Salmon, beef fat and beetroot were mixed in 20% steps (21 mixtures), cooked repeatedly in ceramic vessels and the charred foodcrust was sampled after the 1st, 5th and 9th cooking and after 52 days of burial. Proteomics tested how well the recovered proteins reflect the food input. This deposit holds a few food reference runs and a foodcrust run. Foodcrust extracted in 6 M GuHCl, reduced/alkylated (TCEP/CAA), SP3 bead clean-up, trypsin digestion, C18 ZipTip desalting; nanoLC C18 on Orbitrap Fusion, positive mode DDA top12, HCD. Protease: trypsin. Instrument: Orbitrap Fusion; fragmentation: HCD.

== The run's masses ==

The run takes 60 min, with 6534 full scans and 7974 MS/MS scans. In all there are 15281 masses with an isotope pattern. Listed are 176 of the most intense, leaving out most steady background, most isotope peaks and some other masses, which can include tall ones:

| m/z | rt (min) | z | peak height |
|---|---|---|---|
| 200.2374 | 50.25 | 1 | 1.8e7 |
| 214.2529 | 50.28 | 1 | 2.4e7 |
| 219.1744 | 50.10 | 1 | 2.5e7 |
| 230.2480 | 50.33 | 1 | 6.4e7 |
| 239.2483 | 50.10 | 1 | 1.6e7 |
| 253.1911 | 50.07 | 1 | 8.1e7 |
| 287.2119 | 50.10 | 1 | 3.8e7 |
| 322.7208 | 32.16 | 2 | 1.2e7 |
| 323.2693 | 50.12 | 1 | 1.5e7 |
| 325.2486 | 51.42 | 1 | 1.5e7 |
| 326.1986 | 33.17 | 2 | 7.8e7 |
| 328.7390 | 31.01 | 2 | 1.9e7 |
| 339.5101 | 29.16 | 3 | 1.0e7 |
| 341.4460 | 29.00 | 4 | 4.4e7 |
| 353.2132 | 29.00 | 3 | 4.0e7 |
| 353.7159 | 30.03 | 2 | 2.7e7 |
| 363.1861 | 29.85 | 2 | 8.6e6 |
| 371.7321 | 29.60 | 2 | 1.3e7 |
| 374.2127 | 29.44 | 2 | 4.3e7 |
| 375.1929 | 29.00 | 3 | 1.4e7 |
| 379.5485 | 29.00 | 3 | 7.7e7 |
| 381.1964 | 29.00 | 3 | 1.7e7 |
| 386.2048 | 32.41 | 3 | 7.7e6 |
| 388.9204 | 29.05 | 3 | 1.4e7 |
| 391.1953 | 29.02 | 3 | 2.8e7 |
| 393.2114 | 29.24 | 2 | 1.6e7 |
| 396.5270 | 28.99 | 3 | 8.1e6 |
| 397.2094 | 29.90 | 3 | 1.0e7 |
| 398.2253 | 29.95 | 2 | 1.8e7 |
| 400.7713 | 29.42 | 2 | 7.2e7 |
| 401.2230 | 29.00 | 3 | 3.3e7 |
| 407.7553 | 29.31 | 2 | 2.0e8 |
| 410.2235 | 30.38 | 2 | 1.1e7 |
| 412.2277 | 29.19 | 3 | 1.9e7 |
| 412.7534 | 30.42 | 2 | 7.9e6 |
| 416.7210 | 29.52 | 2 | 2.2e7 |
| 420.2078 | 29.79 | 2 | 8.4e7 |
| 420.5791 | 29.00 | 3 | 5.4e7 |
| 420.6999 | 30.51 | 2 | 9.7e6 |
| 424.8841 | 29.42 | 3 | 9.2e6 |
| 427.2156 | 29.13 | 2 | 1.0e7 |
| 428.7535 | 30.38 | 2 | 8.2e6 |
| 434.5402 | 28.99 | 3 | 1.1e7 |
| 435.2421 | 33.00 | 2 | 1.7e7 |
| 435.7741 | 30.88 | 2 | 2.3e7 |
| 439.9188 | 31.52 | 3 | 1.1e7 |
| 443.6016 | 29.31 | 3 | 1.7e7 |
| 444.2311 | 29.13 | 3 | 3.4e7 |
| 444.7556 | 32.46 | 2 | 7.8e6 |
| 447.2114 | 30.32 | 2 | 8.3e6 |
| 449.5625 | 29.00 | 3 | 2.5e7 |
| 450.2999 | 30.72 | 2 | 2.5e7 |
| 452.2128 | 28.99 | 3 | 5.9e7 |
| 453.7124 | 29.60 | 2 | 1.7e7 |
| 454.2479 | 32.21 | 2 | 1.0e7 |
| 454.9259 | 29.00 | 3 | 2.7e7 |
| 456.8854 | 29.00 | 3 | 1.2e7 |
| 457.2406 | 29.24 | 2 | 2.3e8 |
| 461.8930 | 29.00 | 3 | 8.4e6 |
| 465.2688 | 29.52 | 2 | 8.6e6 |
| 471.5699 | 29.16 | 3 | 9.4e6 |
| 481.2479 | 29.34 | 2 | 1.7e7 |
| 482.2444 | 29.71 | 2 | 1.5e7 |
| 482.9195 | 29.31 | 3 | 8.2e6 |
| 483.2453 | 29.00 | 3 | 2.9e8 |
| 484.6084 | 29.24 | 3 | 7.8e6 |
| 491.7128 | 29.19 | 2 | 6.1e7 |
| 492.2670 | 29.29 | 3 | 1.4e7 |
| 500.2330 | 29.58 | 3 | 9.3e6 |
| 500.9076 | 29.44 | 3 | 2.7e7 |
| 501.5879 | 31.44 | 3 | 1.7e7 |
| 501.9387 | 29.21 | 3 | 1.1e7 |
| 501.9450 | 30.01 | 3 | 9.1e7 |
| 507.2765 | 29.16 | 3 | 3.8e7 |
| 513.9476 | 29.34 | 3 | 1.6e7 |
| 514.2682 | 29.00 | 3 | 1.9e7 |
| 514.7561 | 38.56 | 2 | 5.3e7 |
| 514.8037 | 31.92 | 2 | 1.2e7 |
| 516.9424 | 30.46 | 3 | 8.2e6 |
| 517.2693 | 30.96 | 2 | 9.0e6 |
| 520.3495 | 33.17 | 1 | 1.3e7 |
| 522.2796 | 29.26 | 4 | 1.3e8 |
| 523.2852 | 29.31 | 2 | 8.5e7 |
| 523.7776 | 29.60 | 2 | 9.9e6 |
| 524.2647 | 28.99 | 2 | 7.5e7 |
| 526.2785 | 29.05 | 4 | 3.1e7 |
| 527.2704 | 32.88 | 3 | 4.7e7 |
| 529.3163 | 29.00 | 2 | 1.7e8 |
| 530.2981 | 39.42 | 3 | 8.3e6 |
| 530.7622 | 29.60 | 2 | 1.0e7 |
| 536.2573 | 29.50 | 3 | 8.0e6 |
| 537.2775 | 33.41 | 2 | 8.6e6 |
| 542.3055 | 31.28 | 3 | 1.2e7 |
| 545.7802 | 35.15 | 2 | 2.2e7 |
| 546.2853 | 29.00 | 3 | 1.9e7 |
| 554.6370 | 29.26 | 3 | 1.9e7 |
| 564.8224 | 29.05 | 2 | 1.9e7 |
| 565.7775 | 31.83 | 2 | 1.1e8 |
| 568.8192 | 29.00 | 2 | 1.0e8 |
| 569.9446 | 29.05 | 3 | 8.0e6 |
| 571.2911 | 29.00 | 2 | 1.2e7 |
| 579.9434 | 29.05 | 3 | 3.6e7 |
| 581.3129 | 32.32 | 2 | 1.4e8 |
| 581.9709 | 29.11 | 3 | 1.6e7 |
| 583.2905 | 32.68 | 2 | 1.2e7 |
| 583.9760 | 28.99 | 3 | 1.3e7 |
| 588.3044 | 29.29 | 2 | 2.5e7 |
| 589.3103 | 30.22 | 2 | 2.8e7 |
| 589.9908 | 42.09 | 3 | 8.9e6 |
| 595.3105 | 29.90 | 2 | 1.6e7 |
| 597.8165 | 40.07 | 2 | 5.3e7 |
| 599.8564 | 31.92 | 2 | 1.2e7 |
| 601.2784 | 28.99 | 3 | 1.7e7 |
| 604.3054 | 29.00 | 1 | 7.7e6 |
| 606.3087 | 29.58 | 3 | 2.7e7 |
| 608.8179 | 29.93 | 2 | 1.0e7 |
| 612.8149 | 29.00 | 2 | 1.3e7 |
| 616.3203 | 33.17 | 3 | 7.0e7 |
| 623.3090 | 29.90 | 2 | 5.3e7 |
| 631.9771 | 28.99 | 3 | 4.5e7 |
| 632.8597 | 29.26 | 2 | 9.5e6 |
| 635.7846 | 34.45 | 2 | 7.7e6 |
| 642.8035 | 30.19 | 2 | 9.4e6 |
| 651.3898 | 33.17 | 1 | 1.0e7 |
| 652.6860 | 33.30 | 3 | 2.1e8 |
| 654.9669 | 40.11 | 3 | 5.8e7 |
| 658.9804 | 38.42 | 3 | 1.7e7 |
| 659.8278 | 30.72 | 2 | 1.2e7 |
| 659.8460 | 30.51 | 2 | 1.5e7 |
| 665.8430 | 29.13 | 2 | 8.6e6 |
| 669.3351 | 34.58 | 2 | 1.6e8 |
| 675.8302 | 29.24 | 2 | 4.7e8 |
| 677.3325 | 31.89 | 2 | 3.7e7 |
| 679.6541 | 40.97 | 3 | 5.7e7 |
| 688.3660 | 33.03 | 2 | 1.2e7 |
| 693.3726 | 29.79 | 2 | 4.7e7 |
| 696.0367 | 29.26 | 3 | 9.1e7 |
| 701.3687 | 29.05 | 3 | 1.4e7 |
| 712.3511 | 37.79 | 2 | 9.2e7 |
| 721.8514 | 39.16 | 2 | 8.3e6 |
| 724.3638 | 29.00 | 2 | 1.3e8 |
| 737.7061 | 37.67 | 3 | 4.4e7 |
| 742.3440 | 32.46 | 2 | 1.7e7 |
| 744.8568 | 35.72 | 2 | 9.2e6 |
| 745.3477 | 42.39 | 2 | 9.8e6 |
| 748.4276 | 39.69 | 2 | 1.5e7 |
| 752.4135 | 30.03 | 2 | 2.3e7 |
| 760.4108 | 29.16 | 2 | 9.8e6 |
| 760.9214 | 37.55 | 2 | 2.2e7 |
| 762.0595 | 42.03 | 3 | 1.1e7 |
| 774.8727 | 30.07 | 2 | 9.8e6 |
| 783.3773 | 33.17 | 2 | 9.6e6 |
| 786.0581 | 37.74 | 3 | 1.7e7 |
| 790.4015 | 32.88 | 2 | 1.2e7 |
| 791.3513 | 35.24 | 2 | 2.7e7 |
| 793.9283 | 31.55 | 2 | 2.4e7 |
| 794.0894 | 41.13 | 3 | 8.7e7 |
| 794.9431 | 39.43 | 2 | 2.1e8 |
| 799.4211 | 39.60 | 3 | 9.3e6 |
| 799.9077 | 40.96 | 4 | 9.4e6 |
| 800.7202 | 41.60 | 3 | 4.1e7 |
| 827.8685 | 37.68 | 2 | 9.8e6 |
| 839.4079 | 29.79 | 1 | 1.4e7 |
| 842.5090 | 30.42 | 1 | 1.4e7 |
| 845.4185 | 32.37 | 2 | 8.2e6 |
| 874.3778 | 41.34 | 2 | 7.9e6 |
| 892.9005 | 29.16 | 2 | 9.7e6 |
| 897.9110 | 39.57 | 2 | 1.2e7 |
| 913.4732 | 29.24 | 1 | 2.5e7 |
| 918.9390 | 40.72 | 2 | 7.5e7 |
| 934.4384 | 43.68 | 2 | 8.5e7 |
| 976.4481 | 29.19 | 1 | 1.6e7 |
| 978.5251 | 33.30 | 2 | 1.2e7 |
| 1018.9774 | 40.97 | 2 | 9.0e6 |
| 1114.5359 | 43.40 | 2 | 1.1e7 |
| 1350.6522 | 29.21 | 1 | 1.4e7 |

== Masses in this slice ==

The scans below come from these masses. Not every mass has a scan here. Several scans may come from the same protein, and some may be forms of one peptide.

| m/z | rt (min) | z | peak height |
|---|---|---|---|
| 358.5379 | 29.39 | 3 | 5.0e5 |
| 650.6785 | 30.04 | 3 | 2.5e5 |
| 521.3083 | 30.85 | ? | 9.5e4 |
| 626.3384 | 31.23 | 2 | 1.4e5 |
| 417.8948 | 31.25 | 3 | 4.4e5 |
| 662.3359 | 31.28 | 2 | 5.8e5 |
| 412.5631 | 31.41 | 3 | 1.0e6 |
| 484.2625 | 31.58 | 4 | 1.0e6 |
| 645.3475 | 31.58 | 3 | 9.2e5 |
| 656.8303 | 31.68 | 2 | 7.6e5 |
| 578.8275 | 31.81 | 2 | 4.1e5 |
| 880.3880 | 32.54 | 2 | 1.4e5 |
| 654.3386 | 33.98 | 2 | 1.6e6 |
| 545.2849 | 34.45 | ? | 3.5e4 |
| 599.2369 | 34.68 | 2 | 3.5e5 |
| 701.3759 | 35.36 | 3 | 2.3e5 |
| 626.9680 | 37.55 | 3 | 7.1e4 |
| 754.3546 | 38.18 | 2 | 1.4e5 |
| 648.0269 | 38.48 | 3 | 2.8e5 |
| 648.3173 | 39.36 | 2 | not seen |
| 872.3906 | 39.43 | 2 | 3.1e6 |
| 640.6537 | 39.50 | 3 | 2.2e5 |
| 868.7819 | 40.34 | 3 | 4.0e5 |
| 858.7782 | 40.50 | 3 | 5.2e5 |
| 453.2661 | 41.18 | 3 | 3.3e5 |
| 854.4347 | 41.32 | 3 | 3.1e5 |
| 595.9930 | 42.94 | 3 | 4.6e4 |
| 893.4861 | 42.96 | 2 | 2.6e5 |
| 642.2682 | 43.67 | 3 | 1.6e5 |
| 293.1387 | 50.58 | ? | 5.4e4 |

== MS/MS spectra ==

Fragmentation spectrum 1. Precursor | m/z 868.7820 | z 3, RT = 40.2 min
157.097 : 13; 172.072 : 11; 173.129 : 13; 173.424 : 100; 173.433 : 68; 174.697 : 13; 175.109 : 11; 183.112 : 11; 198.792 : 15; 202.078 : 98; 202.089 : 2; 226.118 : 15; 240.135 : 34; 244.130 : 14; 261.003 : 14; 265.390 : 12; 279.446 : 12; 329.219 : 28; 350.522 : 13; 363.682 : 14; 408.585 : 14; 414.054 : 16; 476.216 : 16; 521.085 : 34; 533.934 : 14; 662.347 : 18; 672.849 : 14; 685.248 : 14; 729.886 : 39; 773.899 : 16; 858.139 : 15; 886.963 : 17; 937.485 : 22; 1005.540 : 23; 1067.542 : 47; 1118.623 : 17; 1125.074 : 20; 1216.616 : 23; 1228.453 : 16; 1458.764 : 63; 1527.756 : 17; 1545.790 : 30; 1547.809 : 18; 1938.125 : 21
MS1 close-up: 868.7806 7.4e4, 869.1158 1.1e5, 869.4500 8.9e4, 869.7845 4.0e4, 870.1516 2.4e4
Ranked matches:
1. LSGVNPYTNLSPQDITNKWETVK | fairly confident, 90%
From: Alpha-actinin-3 (actn3b, A0A1S3N9H0, Salmo salar)
Fragment matches:
a(2) 173.129
b(2)-H2O 183.112
int(SGV-H2O) 226.118
b(3)-H2O 240.135
int(SGV) 244.130
y(3)-H2O 329.219
int(NPYT) 476.216
y(5) 662.347
y(11)-NH3++ 672.849
y(12)++ 729.886
y(15)++ 886.963
y(16)++ 937.485
y(8) 1005.540
y(18)++ 1067.542
y(9) 1118.623
y(10)-NH3 1216.616
y(12) 1458.764
y(13)-H2O 1527.756
y(13) 1545.790

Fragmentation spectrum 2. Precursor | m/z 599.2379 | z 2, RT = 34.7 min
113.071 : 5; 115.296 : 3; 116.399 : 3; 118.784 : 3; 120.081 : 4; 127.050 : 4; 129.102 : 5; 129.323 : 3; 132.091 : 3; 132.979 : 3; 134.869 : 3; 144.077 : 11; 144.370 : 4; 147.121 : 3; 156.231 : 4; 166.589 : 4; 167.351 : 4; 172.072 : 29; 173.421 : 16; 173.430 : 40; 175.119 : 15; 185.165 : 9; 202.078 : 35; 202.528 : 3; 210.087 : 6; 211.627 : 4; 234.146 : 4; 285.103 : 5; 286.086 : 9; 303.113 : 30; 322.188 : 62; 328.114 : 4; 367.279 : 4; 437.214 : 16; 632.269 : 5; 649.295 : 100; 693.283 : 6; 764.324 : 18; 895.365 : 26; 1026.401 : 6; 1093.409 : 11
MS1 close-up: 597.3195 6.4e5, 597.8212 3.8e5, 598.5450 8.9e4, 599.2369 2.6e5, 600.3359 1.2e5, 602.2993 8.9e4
Ranked matches:
1. NGMMDPDDFR | confident, 99%
From: Alpha-actinin-3 (actn3b, A0A1S3N9H0, Salmo salar)
Fragment matches:
imm. F 120.081
a(2) 144.077
b(2) 172.072
y(1) 175.119
b(3)-H2O 285.103
b(3)-NH3 286.086
b(3) 303.113
y(2) 322.188
int(DPD) 328.114
y(3) 437.214
y(5)-NH3 632.269
y(5) 649.295
y(6) 764.324
y(7) 895.365
y(8) 1026.401

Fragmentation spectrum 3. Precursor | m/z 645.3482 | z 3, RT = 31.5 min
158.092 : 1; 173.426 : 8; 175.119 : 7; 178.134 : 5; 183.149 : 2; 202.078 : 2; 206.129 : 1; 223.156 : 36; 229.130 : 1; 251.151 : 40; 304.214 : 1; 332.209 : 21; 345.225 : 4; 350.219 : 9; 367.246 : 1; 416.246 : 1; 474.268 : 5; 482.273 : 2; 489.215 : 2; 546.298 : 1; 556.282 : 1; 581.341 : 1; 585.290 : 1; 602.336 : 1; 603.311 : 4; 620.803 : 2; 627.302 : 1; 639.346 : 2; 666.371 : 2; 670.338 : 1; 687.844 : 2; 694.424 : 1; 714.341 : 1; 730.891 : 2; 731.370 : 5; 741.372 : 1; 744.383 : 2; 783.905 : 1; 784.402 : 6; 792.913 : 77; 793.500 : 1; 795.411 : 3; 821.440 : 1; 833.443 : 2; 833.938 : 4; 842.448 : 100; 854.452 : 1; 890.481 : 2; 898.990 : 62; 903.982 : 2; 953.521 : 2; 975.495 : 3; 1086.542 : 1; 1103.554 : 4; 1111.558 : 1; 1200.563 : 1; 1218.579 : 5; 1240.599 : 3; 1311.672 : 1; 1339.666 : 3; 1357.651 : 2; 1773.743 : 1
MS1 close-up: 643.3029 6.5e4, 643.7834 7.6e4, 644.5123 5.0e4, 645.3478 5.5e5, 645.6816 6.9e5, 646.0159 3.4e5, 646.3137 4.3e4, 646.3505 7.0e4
Ranked matches:
1. HLVPLRDQMLQEEVAR | confident, 99%
From: Alpha-actinin-3 (actn3b, A0A1S3N9H0, Salmo salar)
Fragment matches:
y(1)-NH3 158.092
y(1) 175.119
a(2) 223.156
y(2)-NH3 229.130
b(2) 251.151
b(3)-H2O 332.209
y(3) 345.225
b(3) 350.219
int(PLR) 367.246
b(7)++ 416.246
y(4) 474.268
int(PLRD) 482.273
b(10)++ 602.336
y(5) 603.311
prec-H2O+++ 639.346
b(11)++ 666.371
y(11)++ 687.844
y(6)-NH3 714.341
b(12)++ 730.891
y(6) 731.370
int(PLRDQM) 741.372
y(12)++ 744.383
y(13)-H2O++ 783.905
y(13)-NH3++ 784.402
y(13)++ 792.913
b(13)++ 795.411
y(14)-H2O++ 833.443
y(14)-NH3++ 833.938
y(14)++ 842.448
y(15)-NH3++ 890.481
y(15)++ 898.990
y(8) 975.495
y(9) 1103.554
y(10)-H2O 1200.563
y(10) 1218.579
y(11)-NH3 1357.651

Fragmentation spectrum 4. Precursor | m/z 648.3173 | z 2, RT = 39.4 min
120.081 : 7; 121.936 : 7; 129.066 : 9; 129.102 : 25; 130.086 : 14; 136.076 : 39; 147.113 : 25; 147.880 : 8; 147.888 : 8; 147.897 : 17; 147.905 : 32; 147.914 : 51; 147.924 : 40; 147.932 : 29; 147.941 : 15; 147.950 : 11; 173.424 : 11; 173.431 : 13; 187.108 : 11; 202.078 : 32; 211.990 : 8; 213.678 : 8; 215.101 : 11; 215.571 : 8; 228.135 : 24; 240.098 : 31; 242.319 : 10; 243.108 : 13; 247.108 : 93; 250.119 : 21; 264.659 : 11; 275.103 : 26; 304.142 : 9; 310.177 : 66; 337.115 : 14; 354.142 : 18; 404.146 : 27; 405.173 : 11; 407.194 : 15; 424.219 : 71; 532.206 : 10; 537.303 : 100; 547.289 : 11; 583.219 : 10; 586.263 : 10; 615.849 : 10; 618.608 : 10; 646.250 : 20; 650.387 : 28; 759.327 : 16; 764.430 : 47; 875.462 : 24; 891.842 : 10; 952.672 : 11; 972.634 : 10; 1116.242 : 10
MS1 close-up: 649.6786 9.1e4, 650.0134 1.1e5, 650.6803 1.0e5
Ranked matches:
1. (-17.03)-QYEQNIINYK | confident, 99%
From: Alpha-actinin-3 (actn3b, A0A1S3N9H0, Salmo salar)
Fragment matches:
y(1)-H2O 129.102
y(1)-NH3 130.086
imm. Y 136.076
y(1) 147.113
int(NI) 228.135
int(QN) 243.108
a(2) 247.108
b(2) 275.103
y(2) 310.177
b(3) 404.146
y(3)-NH3 407.194
y(3) 424.219
b(4) 532.206
y(4) 537.303
b(5) 646.250
y(5) 650.387
b(6) 759.327
y(6) 764.430
y(7)-NH3 875.462

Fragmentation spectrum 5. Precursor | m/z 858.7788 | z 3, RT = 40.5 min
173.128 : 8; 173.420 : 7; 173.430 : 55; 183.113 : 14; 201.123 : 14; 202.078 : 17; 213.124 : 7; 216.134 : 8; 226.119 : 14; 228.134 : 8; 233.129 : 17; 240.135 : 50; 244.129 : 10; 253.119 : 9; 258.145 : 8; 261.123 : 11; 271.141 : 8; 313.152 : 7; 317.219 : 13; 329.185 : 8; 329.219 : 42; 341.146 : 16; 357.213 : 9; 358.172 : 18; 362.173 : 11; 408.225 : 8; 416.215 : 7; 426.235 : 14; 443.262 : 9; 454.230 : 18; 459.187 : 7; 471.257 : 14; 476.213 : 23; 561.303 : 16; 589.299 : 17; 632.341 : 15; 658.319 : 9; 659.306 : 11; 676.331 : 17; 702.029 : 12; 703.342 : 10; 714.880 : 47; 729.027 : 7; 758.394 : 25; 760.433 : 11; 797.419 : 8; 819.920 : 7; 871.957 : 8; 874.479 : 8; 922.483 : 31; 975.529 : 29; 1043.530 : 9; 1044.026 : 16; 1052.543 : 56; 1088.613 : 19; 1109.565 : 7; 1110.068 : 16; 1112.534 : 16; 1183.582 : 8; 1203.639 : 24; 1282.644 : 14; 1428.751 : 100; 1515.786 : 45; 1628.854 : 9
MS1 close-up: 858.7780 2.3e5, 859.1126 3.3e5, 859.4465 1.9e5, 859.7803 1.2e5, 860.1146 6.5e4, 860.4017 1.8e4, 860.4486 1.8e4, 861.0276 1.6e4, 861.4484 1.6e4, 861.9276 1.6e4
Ranked matches:
1. LSGVNPYTNLSPQDITNKWEAVK | confident, 99%
From: a variant or close relative of Alpha-actinin-3 (actn3b, A0A1S3N9H0, Salmo salar)
Fragment matches:
a(2) 173.128
b(2)-H2O 183.113
b(2) 201.123
int(PQ) 226.119
int(NL) 228.134
int(PY-CO) 233.129
b(3)-H2O 240.135
int(SGV) 244.129
b(3) 258.145
int(PY) 261.123
int(GVN) 271.141
int(SPQ) 313.152
y(3) 317.219
int(TNL) 329.185
a(4) 329.219
int(PQD) 341.146
b(4) 357.213
int(SGVN) 358.172
int(PYT) 362.173
int(TNLS) 416.215
int(LSPQ) 426.235
a(5) 443.262
b(5)-NH3 454.230
b(5) 471.257
int(NPYT) 476.213
int(PYTNL) 589.299
y(5) 632.341
int(PYTNLS) 676.331
y(12)++ 714.880
y(13)++ 758.394
y(6) 760.433
y(15)++ 871.957
y(7) 874.479
y(16)++ 922.483
y(8) 975.529
y(18)-H2O++ 1043.530
y(18)-NH3++ 1044.026
y(18)++ 1052.543
y(9) 1088.613
y(19)++ 1109.565
y(19)++ isotope 1110.068
y(10) 1203.639
y(12) 1428.751
y(13) 1515.786
y(14) 1628.854

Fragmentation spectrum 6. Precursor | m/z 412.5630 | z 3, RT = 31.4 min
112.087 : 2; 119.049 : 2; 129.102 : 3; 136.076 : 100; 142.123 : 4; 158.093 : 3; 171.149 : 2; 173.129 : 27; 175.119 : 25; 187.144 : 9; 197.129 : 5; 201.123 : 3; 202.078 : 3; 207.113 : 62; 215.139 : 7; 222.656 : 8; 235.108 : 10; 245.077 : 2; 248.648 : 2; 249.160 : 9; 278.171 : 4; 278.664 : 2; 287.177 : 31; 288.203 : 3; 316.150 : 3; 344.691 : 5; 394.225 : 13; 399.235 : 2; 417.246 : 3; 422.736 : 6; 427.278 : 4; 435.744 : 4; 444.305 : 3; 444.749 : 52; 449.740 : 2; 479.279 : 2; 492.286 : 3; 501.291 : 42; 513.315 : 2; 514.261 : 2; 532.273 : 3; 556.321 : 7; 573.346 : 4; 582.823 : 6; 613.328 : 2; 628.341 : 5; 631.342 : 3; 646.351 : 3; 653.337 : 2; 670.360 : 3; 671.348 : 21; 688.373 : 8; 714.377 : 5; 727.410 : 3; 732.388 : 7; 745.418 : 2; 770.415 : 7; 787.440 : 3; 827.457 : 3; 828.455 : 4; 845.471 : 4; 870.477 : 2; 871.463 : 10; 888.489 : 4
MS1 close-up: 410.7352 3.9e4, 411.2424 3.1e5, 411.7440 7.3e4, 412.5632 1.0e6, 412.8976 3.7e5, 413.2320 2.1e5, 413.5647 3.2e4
Ranked matches:
1. AYITVDELRR | confident, 99%
From: a variant or close relative of Alpha-actinin-3 (actn3b, A0A1S3N9H0, Salmo salar)
Fragment matches:
imm. R-NH3 112.087
imm. Y 136.076
y(1)-NH3 158.093
int(TV-CO) 173.129
y(1) 175.119
int(IT-CO) 187.144
int(IT-H2O) 197.129
int(TV) 201.123
a(2) 207.113
int(IT) 215.139
y(3)++ 222.656
b(2) 235.108
int(DE) 245.077
y(4)-H2O++ 278.171
y(4)-NH3++ 278.664
y(4)++ 287.177
int(TVD) 316.150
y(5)++ 344.691
y(6)++ 394.225
int(ELR) 399.235
y(3)-NH3 427.278
y(7)-H2O++ 435.744
y(3) 444.305
y(7)++ 444.749
y(8)-H2O++ 492.286
y(8)++ 501.291
int(DELR) 514.261
y(4)-NH3 556.321
y(4) 573.346
y(9)++ 582.823
y(5)-H2O 670.360
y(5)-NH3 671.348
y(5) 688.373
y(6)-NH3 770.415
y(6) 787.440
y(7)-H2O 870.477
y(7)-NH3 871.463
y(7) 888.489

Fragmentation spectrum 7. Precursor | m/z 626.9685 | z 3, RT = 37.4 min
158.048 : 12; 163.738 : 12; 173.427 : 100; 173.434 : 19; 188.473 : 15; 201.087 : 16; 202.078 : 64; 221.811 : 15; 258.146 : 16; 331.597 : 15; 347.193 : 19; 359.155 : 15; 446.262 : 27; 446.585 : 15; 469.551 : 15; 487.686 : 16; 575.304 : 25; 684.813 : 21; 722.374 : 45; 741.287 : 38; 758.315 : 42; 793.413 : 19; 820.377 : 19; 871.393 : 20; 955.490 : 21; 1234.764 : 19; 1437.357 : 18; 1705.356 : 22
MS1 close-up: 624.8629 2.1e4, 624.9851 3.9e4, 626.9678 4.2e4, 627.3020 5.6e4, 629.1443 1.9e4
Ranked matches:
1. KDDPMGNLNTAFEVAEK | confident, 99%
From: a variant or close relative of Alpha-actinin-3 (actn3b, A0A1S3N9H0, Salmo salar)
Fragment matches:
y(2)-H2O 258.146
y(3) 347.193
b(3) 359.155
y(4) 446.262
y(5) 575.304
y(6) 722.374
b(7)-NH3 741.287
b(7) 758.315
y(7) 793.413
b(8) 871.393

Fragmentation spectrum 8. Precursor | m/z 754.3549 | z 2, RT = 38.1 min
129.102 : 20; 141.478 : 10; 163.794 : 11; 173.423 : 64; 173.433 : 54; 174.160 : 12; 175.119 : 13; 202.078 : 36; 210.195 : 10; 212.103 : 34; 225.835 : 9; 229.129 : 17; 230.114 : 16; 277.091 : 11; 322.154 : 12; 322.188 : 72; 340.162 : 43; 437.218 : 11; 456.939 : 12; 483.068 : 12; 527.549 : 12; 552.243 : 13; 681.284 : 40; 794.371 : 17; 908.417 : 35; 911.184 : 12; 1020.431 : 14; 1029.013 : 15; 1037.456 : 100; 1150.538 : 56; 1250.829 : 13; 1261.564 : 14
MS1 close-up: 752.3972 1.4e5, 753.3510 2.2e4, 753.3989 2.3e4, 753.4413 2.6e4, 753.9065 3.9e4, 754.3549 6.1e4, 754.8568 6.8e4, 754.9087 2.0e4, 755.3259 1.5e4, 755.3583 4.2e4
Ranked matches:
1. AGTQIENIEDDFR | confident, 98%
From: Alpha-actinin-3 (actn3b, A0A1S3N9H0, Salmo salar)
Fragment matches:
y(1) 175.119
b(3)-H2O 212.103
b(3) 230.114
y(2) 322.188
b(4)-H2O 340.162
y(3) 437.218
y(4) 552.243
y(5) 681.284
y(6) 794.371
y(7) 908.417
y(8)-NH3 1020.431
y(8) 1037.456
y(9) 1150.538
y(10)-NH3 1261.564

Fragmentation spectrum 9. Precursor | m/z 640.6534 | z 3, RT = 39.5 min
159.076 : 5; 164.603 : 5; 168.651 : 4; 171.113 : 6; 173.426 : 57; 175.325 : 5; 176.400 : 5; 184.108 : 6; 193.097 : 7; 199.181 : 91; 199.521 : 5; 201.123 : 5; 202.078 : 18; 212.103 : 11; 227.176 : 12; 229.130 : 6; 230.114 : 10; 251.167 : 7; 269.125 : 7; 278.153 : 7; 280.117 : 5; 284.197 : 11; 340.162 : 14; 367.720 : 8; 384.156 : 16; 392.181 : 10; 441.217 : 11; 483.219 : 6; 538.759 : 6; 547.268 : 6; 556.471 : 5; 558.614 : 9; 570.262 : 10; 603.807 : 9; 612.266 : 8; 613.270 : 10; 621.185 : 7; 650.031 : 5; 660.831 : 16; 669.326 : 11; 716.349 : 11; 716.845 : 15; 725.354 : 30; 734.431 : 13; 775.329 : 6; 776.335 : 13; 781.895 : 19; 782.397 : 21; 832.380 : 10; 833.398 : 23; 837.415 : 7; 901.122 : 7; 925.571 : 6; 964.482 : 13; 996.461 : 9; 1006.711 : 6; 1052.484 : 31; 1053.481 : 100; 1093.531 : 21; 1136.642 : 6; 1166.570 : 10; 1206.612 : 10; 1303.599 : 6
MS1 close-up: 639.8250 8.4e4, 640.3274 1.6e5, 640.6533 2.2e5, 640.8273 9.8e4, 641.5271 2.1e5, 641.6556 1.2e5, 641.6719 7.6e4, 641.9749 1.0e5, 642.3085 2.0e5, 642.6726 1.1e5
Relative to scan 8, this peptide measures about 412.24 Da heavier. Recurring here: that scan's b(3). Shifted by that mass: scan 8's y(2) to 734.431 (y(6) here), y(4) to 964.482 (y(8) here), y(5) to 1093.531 (y(9) here), y(6) to 1206.612 (y(10) here).
Ranked matches:
1. AGTQIENIEDDFRNGLK | confident, 99%
From: Alpha-actinin-3 (actn3b, A0A1S3N9H0, Salmo salar)
Fragment matches:
b(3)-H2O 212.103
b(3) 230.114
b(4)-H2O 340.162
y(6)++ 367.720
y(9)-NH3++ 538.759
y(9)++ 547.268
y(10)++ 603.807
y(11)++ 660.831
y(12)-H2O++ 716.349
y(12)-NH3++ 716.845
y(12)++ 725.354
y(6) 734.431
y(13)++ 781.895
y(13)++ isotope 782.397
y(14)-NH3++ 837.415
y(8) 964.482
b(10)-H2O 1053.481
y(9) 1093.531
y(10) 1206.612
Another precursor seems to contribute: LIGYYVEYMK (2+, m/z 639.83): b(2) 227.176, y(2) 278.153, b(3) 284.197, y(3) 441.217, y(4) 570.262, y(5) 669.326

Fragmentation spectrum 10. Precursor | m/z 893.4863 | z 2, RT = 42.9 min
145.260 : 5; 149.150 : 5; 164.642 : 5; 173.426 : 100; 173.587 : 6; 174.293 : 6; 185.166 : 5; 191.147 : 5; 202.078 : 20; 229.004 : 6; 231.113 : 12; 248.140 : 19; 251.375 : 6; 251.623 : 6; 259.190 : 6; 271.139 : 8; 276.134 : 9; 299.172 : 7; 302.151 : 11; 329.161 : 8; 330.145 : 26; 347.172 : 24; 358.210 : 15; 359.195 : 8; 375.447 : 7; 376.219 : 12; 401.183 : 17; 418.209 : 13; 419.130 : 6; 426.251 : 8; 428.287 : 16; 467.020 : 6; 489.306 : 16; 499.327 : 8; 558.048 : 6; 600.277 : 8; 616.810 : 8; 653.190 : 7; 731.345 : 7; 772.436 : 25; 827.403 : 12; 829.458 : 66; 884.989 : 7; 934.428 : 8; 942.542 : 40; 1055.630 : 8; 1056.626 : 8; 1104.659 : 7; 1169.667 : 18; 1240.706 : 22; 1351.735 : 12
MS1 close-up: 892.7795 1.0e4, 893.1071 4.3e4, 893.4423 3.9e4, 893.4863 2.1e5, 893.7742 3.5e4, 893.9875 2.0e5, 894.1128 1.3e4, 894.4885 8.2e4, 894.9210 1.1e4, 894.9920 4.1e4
Ranked matches:
1. QFAAQANIIGPWIQTK | confident, 99%
From: Alpha-actinin-3 (actn3b, A0A1S3N9H0, Salmo salar)
Fragment matches:
a(2) 248.140
int(AAQ) 271.139
b(2) 276.134
int(ANI) 299.172
b(3)-H2O 329.161
b(3)-NH3 330.145
b(3) 347.172
y(3)-H2O 358.210
y(3)-NH3 359.195
y(3) 376.219
b(4)-NH3 401.183
b(4) 418.209
y(4) 489.306
b(6)-NH3 600.277
b(7) 731.345
y(6) 772.436
b(8)-NH3 827.403
y(7) 829.458
y(8) 942.542
y(9) 1055.630
y(9) isotope 1056.626
y(10) 1169.667
y(11) 1240.706
y(12)-NH3 1351.735

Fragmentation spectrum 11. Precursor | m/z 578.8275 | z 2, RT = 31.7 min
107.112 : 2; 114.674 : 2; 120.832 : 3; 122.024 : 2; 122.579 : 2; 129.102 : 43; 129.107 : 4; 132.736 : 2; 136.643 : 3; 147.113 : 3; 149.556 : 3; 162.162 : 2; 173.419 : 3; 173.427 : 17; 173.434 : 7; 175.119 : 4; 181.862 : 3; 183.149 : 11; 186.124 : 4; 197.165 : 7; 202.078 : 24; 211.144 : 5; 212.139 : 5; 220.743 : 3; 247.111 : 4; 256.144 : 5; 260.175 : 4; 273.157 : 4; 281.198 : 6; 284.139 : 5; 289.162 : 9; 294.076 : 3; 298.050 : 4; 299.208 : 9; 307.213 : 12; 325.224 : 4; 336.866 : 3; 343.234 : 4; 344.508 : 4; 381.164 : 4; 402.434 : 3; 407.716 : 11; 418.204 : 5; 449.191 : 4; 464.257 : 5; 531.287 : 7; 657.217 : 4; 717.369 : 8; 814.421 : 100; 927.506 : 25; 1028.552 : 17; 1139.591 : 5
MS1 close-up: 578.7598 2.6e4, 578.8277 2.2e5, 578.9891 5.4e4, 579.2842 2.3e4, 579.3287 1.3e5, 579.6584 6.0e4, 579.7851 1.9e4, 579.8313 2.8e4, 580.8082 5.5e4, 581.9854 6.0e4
Ranked matches:
1. KTIPWLENR | confident, 99%
From: Alpha-actinin-3 (actn3b, A0A1S3N9H0, Salmo salar)
Fragment matches:
y(1) 175.119
int(IP-CO) 183.149
int(IP) 211.144
b(2)-H2O 212.139
int(PW-CO) 256.144
int(PW) 284.139
y(2) 289.162
b(3)-H2O 325.224
b(3) 343.234
y(6)++ 407.716
y(3) 418.204
y(7)++ 464.257
y(4) 531.287
y(5) 717.369
y(6) 814.421
y(7) 927.506
y(8) 1028.552

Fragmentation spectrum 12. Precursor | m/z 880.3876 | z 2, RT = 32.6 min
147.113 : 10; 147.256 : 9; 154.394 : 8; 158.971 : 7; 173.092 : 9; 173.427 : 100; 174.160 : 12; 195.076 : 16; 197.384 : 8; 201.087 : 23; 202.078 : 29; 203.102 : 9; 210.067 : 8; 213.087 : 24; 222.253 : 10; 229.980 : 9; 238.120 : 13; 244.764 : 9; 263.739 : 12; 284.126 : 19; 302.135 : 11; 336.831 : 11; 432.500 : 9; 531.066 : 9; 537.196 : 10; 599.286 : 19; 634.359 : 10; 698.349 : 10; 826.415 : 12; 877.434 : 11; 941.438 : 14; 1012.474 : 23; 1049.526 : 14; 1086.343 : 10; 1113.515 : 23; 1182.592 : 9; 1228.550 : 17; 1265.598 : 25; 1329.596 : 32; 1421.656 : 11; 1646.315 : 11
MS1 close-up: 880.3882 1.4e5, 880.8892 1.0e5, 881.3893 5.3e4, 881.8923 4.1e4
Ranked matches:
1. ETAETDTADQVM(+15.99)ASFK | confident, 99%
From: Alpha-actinin-3 (actn3b, A0A1S3N9H0, Salmo salar)
Fragment matches:
y(1) 147.113
a(2) 203.102
b(2)-H2O 213.087
b(3)-H2O 284.126
b(3) 302.135
y(5) 599.286
y(6)-CH4SO 634.359
y(6) 698.349
y(7) 826.415
y(8)-CH4SO 877.434
y(8) 941.438
y(9) 1012.474
y(10)-CH4SO 1049.526
y(10) 1113.515
y(11) 1228.550
y(12)-CH4SO 1265.598
y(12) 1329.596

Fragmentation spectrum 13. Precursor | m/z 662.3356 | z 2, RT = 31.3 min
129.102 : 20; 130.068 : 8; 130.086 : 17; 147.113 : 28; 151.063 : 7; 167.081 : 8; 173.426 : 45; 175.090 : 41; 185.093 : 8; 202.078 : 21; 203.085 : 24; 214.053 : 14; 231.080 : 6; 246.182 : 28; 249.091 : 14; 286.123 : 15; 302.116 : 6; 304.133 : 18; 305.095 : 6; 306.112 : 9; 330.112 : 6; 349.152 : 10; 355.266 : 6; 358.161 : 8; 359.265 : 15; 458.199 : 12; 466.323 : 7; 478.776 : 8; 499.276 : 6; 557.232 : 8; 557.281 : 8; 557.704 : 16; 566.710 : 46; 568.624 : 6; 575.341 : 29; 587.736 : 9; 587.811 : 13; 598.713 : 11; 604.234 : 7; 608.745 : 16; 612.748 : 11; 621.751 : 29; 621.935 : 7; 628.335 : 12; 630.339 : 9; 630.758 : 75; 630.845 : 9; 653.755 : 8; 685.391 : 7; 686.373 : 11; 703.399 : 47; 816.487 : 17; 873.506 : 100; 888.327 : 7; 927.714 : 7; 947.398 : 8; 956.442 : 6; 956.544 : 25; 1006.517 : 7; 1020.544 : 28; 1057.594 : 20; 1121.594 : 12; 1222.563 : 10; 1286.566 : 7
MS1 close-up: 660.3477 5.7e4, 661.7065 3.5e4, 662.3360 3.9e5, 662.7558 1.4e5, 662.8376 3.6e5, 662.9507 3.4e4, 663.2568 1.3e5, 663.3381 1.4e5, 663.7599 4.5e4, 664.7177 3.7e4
Ranked matches:
1. MATM(+15.99)GIQSEIVK | confident, 99%
From: Alpha-actinin-3 (actn3b, A0A1S3N9H0, Salmo salar)
Fragment matches:
y(1)-H2O 129.102
y(1)-NH3 130.086
y(1) 147.113
a(2) 175.090
b(2) 203.085
int(TM(+15.99)-H2O) 231.080
y(2) 246.182
int(TM(+15.99)) 249.091
b(3)-H2O 286.123
b(3) 304.133
int(TM(+15.99)G) 306.112
y(3) 359.265
y(5) 575.341
y(11)-H2O++ 587.811
prec-CH4SO++ 630.339
prec-CH4SO++ isotope 630.845
y(6)-H2O 685.391
y(6)-NH3 686.373
y(6) 703.399
y(7) 816.487
y(8) 873.506
b(9)-H2O 947.398
y(9)-CH4SO 956.544
y(9) 1020.544
y(10)-CH4SO 1057.594
y(10) 1121.594

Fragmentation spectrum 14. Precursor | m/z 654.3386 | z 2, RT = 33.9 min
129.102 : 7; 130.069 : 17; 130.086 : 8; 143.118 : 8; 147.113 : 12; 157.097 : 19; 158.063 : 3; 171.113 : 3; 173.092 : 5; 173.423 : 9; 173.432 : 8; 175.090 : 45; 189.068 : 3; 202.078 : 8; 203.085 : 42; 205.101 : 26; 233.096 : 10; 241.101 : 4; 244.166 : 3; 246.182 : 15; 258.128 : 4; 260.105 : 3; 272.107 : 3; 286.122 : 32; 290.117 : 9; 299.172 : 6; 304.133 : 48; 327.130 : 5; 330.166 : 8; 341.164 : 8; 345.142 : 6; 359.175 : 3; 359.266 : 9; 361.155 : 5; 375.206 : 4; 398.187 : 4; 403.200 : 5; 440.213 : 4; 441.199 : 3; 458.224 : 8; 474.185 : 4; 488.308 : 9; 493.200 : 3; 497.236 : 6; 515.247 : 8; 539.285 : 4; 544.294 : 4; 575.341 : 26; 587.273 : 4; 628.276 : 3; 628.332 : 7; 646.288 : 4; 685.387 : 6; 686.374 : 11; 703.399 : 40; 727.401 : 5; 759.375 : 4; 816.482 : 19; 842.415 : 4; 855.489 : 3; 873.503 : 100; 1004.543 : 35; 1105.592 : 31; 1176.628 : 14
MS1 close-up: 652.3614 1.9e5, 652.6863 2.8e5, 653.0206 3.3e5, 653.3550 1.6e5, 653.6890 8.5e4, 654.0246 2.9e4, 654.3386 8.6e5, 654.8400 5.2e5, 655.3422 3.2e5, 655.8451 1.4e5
Compared with scan 13, this peptide measures about 15.99 Da lighter. Recurring here: scan 13's b(3), y(1), y(2), y(3), y(5), y(6), y(7) and y(8). Moved by the same mass: that scan's y(9) to 1004.543, y(10) to 1105.592.
Ranked matches:
1. MATMGIQSEIVK | confident, 99%
From: Alpha-actinin-3 (actn3b, A0A1S3N9H0, Salmo salar)
Fragment matches:
y(1)-H2O 129.102
y(1)-NH3 130.086
int(GI-CO) 143.118
y(1) 147.113
int(GI) 171.113
int(AT) 173.092
a(2) 175.090
int(MG) 189.068
b(2) 203.085
int(TM-CO) 205.101
int(TM) 233.096
y(2) 246.182
int(TMG-H2O) 272.107
b(3)-H2O 286.122
int(TMG) 290.117
int(GIQ) 299.172
b(3) 304.133
int(QSE-H2O) 327.130
int(SEI) 330.166
int(QSE) 345.142
y(3) 359.266
int(ATMG) 361.155
int(TMGI) 403.200
int(IQSE) 458.224
b(5)-H2O 474.185
y(4) 488.308
y(10)-H2O++ 544.294
y(5) 575.341
b(6)-H2O 587.273
y(6)-H2O 685.387
y(6)-NH3 686.374
y(6) 703.399
y(7) 816.482
y(8)-H2O 855.489
y(8) 873.503
y(9) 1004.543
y(10) 1105.592
y(11) 1176.628

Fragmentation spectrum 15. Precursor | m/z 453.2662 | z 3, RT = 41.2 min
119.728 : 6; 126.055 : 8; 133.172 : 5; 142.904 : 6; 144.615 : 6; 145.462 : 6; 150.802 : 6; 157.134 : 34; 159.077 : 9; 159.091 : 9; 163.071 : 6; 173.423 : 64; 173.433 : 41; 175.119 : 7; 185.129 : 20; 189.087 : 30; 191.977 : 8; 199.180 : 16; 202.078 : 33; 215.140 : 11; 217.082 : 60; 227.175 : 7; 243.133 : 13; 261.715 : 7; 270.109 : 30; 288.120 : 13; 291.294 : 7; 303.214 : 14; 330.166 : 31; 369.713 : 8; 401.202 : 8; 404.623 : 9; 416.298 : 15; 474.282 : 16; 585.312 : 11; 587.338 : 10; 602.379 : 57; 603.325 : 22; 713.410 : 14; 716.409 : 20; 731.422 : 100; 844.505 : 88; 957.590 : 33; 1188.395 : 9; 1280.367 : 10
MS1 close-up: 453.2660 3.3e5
Ranked matches:
1. LASELLEWIRK | confident, 99%
From: Alpha-actinin-3 (actn3b, A0A1S3N9H0, Salmo salar)
Fragment matches:
a(2) 157.134
int(AS) 159.077
imm. W 159.091
b(2) 185.129
int(SE-CO) 189.087
int(LL-CO) 199.180
int(EL-CO) 215.140
int(SE) 217.082
int(LL) 227.175
int(EL) 243.133
int(ASE-H2O) 270.109
int(ASE) 288.120
y(2) 303.214
int(SEL) 330.166
b(4) 401.202
y(3) 416.298
int(EWIR) 585.312
y(9)++ 587.338
y(4) 602.379
y(5)-H2O 713.410
y(5) 731.422
y(6) 844.505
y(7) 957.590

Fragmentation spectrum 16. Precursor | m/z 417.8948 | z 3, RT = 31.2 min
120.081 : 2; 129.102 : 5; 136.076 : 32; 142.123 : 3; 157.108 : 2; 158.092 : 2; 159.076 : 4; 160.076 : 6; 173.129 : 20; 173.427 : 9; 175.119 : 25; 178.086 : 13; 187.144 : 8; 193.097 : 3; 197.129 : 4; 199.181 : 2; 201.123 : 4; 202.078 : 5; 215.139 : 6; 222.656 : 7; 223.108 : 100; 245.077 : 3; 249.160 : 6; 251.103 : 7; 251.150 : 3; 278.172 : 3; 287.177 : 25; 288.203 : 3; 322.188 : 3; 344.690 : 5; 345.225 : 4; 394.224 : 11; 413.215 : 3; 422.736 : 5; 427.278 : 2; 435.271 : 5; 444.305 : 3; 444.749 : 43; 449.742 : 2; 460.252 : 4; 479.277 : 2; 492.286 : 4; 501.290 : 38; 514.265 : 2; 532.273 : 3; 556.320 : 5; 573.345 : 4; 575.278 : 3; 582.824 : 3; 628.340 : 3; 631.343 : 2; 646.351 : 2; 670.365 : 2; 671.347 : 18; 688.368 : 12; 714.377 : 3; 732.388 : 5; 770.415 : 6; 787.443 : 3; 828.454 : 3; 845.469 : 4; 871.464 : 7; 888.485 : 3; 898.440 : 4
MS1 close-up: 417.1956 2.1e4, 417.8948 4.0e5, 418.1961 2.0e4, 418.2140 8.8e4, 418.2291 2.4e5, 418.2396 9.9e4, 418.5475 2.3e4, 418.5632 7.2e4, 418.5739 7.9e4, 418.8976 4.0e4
Ranked matches:
1. SYITVDELRR | confident, 99%
From: Alpha-actinin-3 (actn3b, A0A1S3N9H0, Salmo salar)
Fragment matches:
imm. Y 136.076
y(1)-H2O 157.108
y(1)-NH3 158.092
int(TV-CO) 173.129
y(1) 175.119
int(IT-CO) 187.144
int(IT-H2O) 197.129
int(TV) 201.123
int(IT) 215.139
y(3)++ 222.656
a(2) 223.108
int(DE) 245.077
b(2) 251.103
y(4)-H2O++ 278.172
y(4)++ 287.177
y(5)++ 344.690
y(6)++ 394.224
y(3)-NH3 427.278
y(3) 444.305
y(7)++ 444.749
y(8)-H2O++ 492.286
y(8)++ 501.290
int(DELR) 514.265
y(4)-NH3 556.320
y(4) 573.345
y(9)++ 582.824
y(5)-H2O 670.365
y(5)-NH3 671.347
y(5) 688.368
y(6)-NH3 770.415
y(6) 787.443
y(7)-NH3 871.464
y(7) 888.485

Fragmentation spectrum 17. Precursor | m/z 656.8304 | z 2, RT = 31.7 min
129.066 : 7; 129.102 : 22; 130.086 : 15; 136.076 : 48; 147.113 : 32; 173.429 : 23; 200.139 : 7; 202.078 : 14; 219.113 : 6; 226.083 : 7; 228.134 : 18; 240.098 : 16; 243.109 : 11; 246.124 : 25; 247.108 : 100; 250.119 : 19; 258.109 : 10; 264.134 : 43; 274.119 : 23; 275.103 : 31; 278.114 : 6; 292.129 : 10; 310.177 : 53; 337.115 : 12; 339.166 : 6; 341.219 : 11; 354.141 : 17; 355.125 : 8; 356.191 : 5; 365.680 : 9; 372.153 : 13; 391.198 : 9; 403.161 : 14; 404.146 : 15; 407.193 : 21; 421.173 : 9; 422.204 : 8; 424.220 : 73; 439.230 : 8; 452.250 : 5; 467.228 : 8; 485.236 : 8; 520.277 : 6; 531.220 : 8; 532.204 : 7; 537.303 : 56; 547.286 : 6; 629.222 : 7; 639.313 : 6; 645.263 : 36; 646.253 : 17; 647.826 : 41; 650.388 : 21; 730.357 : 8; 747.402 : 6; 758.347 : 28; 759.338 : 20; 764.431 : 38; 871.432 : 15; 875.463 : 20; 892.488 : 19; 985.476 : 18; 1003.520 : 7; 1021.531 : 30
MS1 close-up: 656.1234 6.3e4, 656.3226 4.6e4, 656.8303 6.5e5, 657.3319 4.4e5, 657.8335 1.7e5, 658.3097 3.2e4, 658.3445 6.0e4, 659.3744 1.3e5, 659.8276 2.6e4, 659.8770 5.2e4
Relative to scan 4, the neutral mass is about 17.03 Da heavier. Recurring here: that scan's y(1), y(2), y(3), y(4), y(5) and y(6). Shifted by that mass: that scan's b(2) to 292.129, b(3) to 421.173.
Ranked matches:
1. QYEQNIINYK | confident, 99%
From: Alpha-actinin-3 (actn3b, A0A1S3N9H0, Salmo salar)
Fragment matches:
y(1)-H2O 129.102
y(1)-NH3 130.086
imm. Y 136.076
y(1) 147.113
int(NI-CO) 200.139
int(NI) 228.134
int(EQ-H2O) 240.098
int(QN) 243.109
int(NY-CO) 250.119
int(EQ) 258.109
a(2) 264.134
b(2)-H2O 274.119
b(2)-NH3 275.103
int(NY) 278.114
b(2) 292.129
y(2) 310.177
int(NII) 341.219
int(EQN-H2O) 354.141
int(QNI) 356.191
int(EQN) 372.153
int(INY) 391.198
b(3)-H2O 403.161
b(3)-NH3 404.146
y(3)-NH3 407.193
b(3) 421.173
y(3) 424.220
int(EQNI) 485.236
y(4)-NH3 520.277
b(4)-H2O 531.220
b(4)-NH3 532.204
y(4) 537.303
b(5)-H2O 645.263
b(5)-NH3 646.253
prec-H2O++ 647.826
y(5) 650.388
y(6)-NH3 747.402
b(6)-H2O 758.347
b(6)-NH3 759.338
y(6) 764.431
b(7)-H2O 871.432
y(7)-NH3 875.463
y(7) 892.488
b(8)-H2O 985.476
y(8)-H2O 1003.520
y(8) 1021.531

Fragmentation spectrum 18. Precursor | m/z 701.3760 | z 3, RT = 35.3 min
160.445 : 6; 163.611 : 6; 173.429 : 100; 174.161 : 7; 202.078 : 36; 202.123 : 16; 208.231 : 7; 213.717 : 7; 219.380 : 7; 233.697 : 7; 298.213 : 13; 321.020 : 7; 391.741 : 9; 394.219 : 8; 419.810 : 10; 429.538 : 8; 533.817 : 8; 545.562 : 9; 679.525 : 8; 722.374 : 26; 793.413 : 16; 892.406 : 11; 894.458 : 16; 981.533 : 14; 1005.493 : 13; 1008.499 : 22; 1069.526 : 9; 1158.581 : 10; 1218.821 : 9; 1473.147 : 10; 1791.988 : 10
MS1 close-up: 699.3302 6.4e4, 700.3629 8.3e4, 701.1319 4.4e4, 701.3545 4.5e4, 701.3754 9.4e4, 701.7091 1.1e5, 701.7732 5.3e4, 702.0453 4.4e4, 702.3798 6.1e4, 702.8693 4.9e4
Ranked matches:
1. LKKDDPIGNLNTAFEVAEK | fairly confident, 90%
From: Alpha-actinin-3 (actn3b, A0A1S3N9H0, Salmo salar)
Fragment matches:
y(6) 722.374
y(7) 793.413
y(8) 894.458
b(9) 981.533
y(9) 1008.499

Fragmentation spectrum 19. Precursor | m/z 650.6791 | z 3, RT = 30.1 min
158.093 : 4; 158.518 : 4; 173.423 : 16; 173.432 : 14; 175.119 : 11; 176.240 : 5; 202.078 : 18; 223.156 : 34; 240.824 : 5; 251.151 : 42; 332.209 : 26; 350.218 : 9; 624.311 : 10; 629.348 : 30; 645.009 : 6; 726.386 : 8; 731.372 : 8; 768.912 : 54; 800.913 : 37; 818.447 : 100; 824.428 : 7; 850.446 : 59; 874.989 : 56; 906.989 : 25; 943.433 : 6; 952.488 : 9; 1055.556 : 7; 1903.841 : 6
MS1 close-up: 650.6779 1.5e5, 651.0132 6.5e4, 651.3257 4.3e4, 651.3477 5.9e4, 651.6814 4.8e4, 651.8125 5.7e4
Compared with scan 3, this peptide measures about 15.99 Da heavier. Shared peaks include scan 3's b(2), b(3), y(1) and y(6). Moved by the same mass, divided by the ion's charge: that scan's y(13)++ to 800.913, y(14)++ to 850.446, y(15)++ to 906.989.
Ranked matches:
1. HLVPLRDQM(+15.99)LQEEVAR | fairly confident, 90%
From: Alpha-actinin-3 (actn3b, A0A1S3N9H0, Salmo salar)
Fragment matches:
y(1)-NH3 158.093
y(1) 175.119
a(2) 223.156
b(2) 251.151
b(3)-H2O 332.209
b(3) 350.218
prec-CH4SO+++ 629.348
prec-NH3+++ 645.009
y(6) 731.372
y(13)-CH4SO++ 768.912
y(13)++ 800.913
y(14)-CH4SO++ 818.447
y(14)++ 850.446
y(15)-CH4SO++ 874.989
y(15)++ 906.989
y(9)-CH4SO 1055.556

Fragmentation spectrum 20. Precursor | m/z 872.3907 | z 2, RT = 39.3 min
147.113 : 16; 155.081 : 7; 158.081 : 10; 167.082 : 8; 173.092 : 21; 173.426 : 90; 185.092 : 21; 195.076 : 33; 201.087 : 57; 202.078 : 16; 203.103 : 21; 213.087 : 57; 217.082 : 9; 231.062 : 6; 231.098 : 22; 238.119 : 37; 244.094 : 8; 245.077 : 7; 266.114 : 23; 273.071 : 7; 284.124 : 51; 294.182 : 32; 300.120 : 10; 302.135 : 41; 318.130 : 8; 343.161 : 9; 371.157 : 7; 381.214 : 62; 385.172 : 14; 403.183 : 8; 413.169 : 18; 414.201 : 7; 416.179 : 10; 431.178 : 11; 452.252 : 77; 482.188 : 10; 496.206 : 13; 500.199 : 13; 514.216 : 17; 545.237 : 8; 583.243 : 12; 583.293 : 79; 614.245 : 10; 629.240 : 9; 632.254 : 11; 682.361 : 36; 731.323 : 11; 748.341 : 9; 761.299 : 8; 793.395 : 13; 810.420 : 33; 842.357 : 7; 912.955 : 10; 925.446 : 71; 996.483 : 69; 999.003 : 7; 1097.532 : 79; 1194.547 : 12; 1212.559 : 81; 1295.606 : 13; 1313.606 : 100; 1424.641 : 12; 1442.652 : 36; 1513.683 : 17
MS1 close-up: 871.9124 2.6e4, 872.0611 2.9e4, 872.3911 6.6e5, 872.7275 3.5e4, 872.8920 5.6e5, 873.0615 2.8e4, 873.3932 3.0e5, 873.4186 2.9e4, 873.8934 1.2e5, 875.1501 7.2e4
Relative to scan 12, this peptide measures about 15.99 Da lighter. The peaks in common include scan 12's b(3) and y(1). Moved by the same mass: scan 12's y(5) to 583.293, y(6) to 682.361, y(7) to 810.420, y(8) to 925.446, y(9) to 996.483.
Ranked matches:
1. ETAETDTADQVMASFK | confident, 99%
From: Alpha-actinin-3 (actn3b, A0A1S3N9H0, Salmo salar)
Fragment matches:
y(1) 147.113
int(TA-H2O) 155.081
int(TA) 173.092
int(AE) 201.087
a(2) 203.103
b(2)-H2O 213.087
int(TD) 217.082
b(2) 231.098
int(DQ) 244.094
b(3)-H2O 284.124
y(2) 294.182
int(TDT-H2O) 300.120
b(3) 302.135
int(TDT) 318.130
int(DQV) 343.161
y(3) 381.214
a(4) 403.183
b(4)-H2O 413.169
int(ADQV) 414.201
int(TADQ) 416.179
b(4) 431.178
y(4) 452.252
b(5)-H2O 514.216
y(5) 583.293
b(6)-H2O 629.240
y(6) 682.361
y(14)-H2O++ 748.341
y(7)-NH3 793.395
y(7) 810.420
y(8) 925.446
y(9) 996.483
y(10) 1097.532
y(11)-H2O 1194.547
y(11) 1212.559
y(12)-H2O 1295.606
y(12) 1313.606
y(13)-H2O 1424.641
y(13) 1442.652
y(14) 1513.683

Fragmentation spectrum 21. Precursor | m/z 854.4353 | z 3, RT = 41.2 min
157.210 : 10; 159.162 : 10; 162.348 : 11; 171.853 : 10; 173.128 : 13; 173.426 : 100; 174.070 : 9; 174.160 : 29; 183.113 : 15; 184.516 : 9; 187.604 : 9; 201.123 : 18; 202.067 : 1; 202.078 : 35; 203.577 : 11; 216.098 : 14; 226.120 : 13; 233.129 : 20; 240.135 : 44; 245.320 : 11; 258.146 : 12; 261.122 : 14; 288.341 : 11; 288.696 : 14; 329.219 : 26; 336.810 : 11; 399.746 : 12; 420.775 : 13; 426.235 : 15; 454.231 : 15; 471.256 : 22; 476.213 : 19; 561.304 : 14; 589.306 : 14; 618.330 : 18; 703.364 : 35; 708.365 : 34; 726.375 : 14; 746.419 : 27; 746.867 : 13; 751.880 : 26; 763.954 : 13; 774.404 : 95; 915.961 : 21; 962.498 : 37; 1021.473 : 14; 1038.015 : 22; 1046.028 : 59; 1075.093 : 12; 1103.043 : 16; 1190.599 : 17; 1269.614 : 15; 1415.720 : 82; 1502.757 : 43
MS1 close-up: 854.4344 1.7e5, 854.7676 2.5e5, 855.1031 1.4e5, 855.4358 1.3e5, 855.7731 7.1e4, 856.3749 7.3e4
Ranked matches:
1. LSGVNPYTNLSPQDITDKWDAVK | confident, 99%
From: a variant or close relative of Alpha-actinin-3 (actn3b, A0A1S3N9H0, Salmo salar)
Fragment matches:
a(2) 173.128
b(2)-H2O 183.113
b(2) 201.123
int(TN) 216.098
int(PQ) 226.120
int(PY-CO) 233.129
b(3)-H2O 240.135
b(3) 258.146
int(PY) 261.122
int(LSPQ) 426.235
b(5)-NH3 454.231
b(5) 471.256
int(NPYT) 476.213
y(5) 618.330
y(12)++ 708.365
y(6) 746.419
y(13)++ 751.880
y(16)++ 915.961
y(8) 962.498
y(18)++ 1046.028
y(19)++ 1103.043
y(10) 1190.599
y(12) 1415.720
y(13) 1502.757

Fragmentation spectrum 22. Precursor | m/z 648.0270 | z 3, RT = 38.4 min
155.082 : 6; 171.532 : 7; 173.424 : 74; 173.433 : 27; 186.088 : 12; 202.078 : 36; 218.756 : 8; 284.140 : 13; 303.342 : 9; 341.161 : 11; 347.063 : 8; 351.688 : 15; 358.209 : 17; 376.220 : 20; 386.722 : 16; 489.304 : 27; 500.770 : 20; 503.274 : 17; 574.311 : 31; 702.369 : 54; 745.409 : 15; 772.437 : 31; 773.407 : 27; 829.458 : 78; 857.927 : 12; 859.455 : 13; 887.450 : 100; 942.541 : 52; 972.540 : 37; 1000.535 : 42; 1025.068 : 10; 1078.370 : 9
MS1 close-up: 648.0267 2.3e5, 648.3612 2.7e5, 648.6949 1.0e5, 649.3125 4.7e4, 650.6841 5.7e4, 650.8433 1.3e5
Against scan 10, the neutral mass is about 156.10 Da heavier. The peaks in common include scan 10's y(3), y(4), y(6), y(7) and y(8). Shifted by that mass: that scan's b(3) to 503.274 (b(4) here), b(4) to 574.311 (b(5) here), b(7) to 887.450 (b(8) here).
Ranked matches:
1. RQFAAQANIIGPWIQTK | confident, 99%
From: Alpha-actinin-3 (actn3b, A0A1S3N9H0, Salmo salar)
Fragment matches:
int(GP) 155.082
int(AN) 186.088
int(PW) 284.140
int(GPW) 341.161
b(6)++ 351.688
y(3)-H2O 358.209
y(3) 376.220
y(6)++ 386.722
y(4) 489.304
b(9)++ 500.770
b(4) 503.274
b(5) 574.311
b(6) 702.369
a(7) 745.409
y(6) 772.437
b(7) 773.407
y(7) 829.458
a(8) 859.455
b(8) 887.450
y(8) 942.541
a(9) 972.540
b(9) 1000.535

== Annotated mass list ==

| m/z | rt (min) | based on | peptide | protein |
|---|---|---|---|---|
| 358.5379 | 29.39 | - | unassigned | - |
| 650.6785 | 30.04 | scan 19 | HLVPLRDQM(+15.99)LQEEVAR | actn3b |
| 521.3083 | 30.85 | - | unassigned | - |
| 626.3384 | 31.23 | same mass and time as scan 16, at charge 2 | SYITVDELRR | actn3b |
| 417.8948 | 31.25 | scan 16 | SYITVDELRR | actn3b |
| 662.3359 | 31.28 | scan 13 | MATM(+15.99)GIQSEIVK | actn3b |
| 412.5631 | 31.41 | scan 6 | AYITVDELRR | a variant or close relative of actn3b |
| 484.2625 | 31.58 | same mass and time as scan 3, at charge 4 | HLVPLRDQMLQEEVAR | actn3b |
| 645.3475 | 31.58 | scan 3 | HLVPLRDQMLQEEVAR | actn3b |
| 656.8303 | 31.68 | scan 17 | QYEQNIINYK | actn3b |
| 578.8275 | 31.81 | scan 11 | KTIPWLENR | actn3b |
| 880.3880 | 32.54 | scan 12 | ETAETDTADQVM(+15.99)ASFK | actn3b |
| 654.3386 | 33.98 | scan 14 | MATMGIQSEIVK | actn3b |
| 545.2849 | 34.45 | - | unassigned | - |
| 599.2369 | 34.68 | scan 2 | NGMMDPDDFR | actn3b |
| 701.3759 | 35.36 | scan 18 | LKKDDPIGNLNTAFEVAEK | actn3b |
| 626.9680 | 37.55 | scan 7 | KDDPMGNLNTAFEVAEK | a variant or close relative of actn3b |
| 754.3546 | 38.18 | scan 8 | AGTQIENIEDDFR | actn3b |
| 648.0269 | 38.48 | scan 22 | RQFAAQANIIGPWIQTK | actn3b |
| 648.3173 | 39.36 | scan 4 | (-17.03)-QYEQNIINYK | actn3b |
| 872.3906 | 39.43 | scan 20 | ETAETDTADQVMASFK | actn3b |
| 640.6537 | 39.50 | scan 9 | AGTQIENIEDDFRNGLK | actn3b |
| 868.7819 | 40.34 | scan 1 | LSGVNPYTNLSPQDITNKWETVK | actn3b |
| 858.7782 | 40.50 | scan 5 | LSGVNPYTNLSPQDITNKWEAVK | a variant or close relative of actn3b |
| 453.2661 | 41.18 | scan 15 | LASELLEWIRK | actn3b |
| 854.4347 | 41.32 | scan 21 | LSGVNPYTNLSPQDITDKWDAVK | a variant or close relative of actn3b |
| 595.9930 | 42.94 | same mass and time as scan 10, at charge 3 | QFAAQANIIGPWIQTK | actn3b |
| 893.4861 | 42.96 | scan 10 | QFAAQANIIGPWIQTK | actn3b |
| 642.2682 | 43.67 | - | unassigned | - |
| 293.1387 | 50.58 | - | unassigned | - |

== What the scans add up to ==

- Scans 1, 2, 3, 4, 5, 6, 7, 8, 9, 10, 11, 12, 13, 14, 15, 16, 17, 18, 19, 20, 21 and 22: 18 peptides of Alpha-actinin-3 (actn3b, A0A1S3N9H0, Salmo salar) or of its close relatives.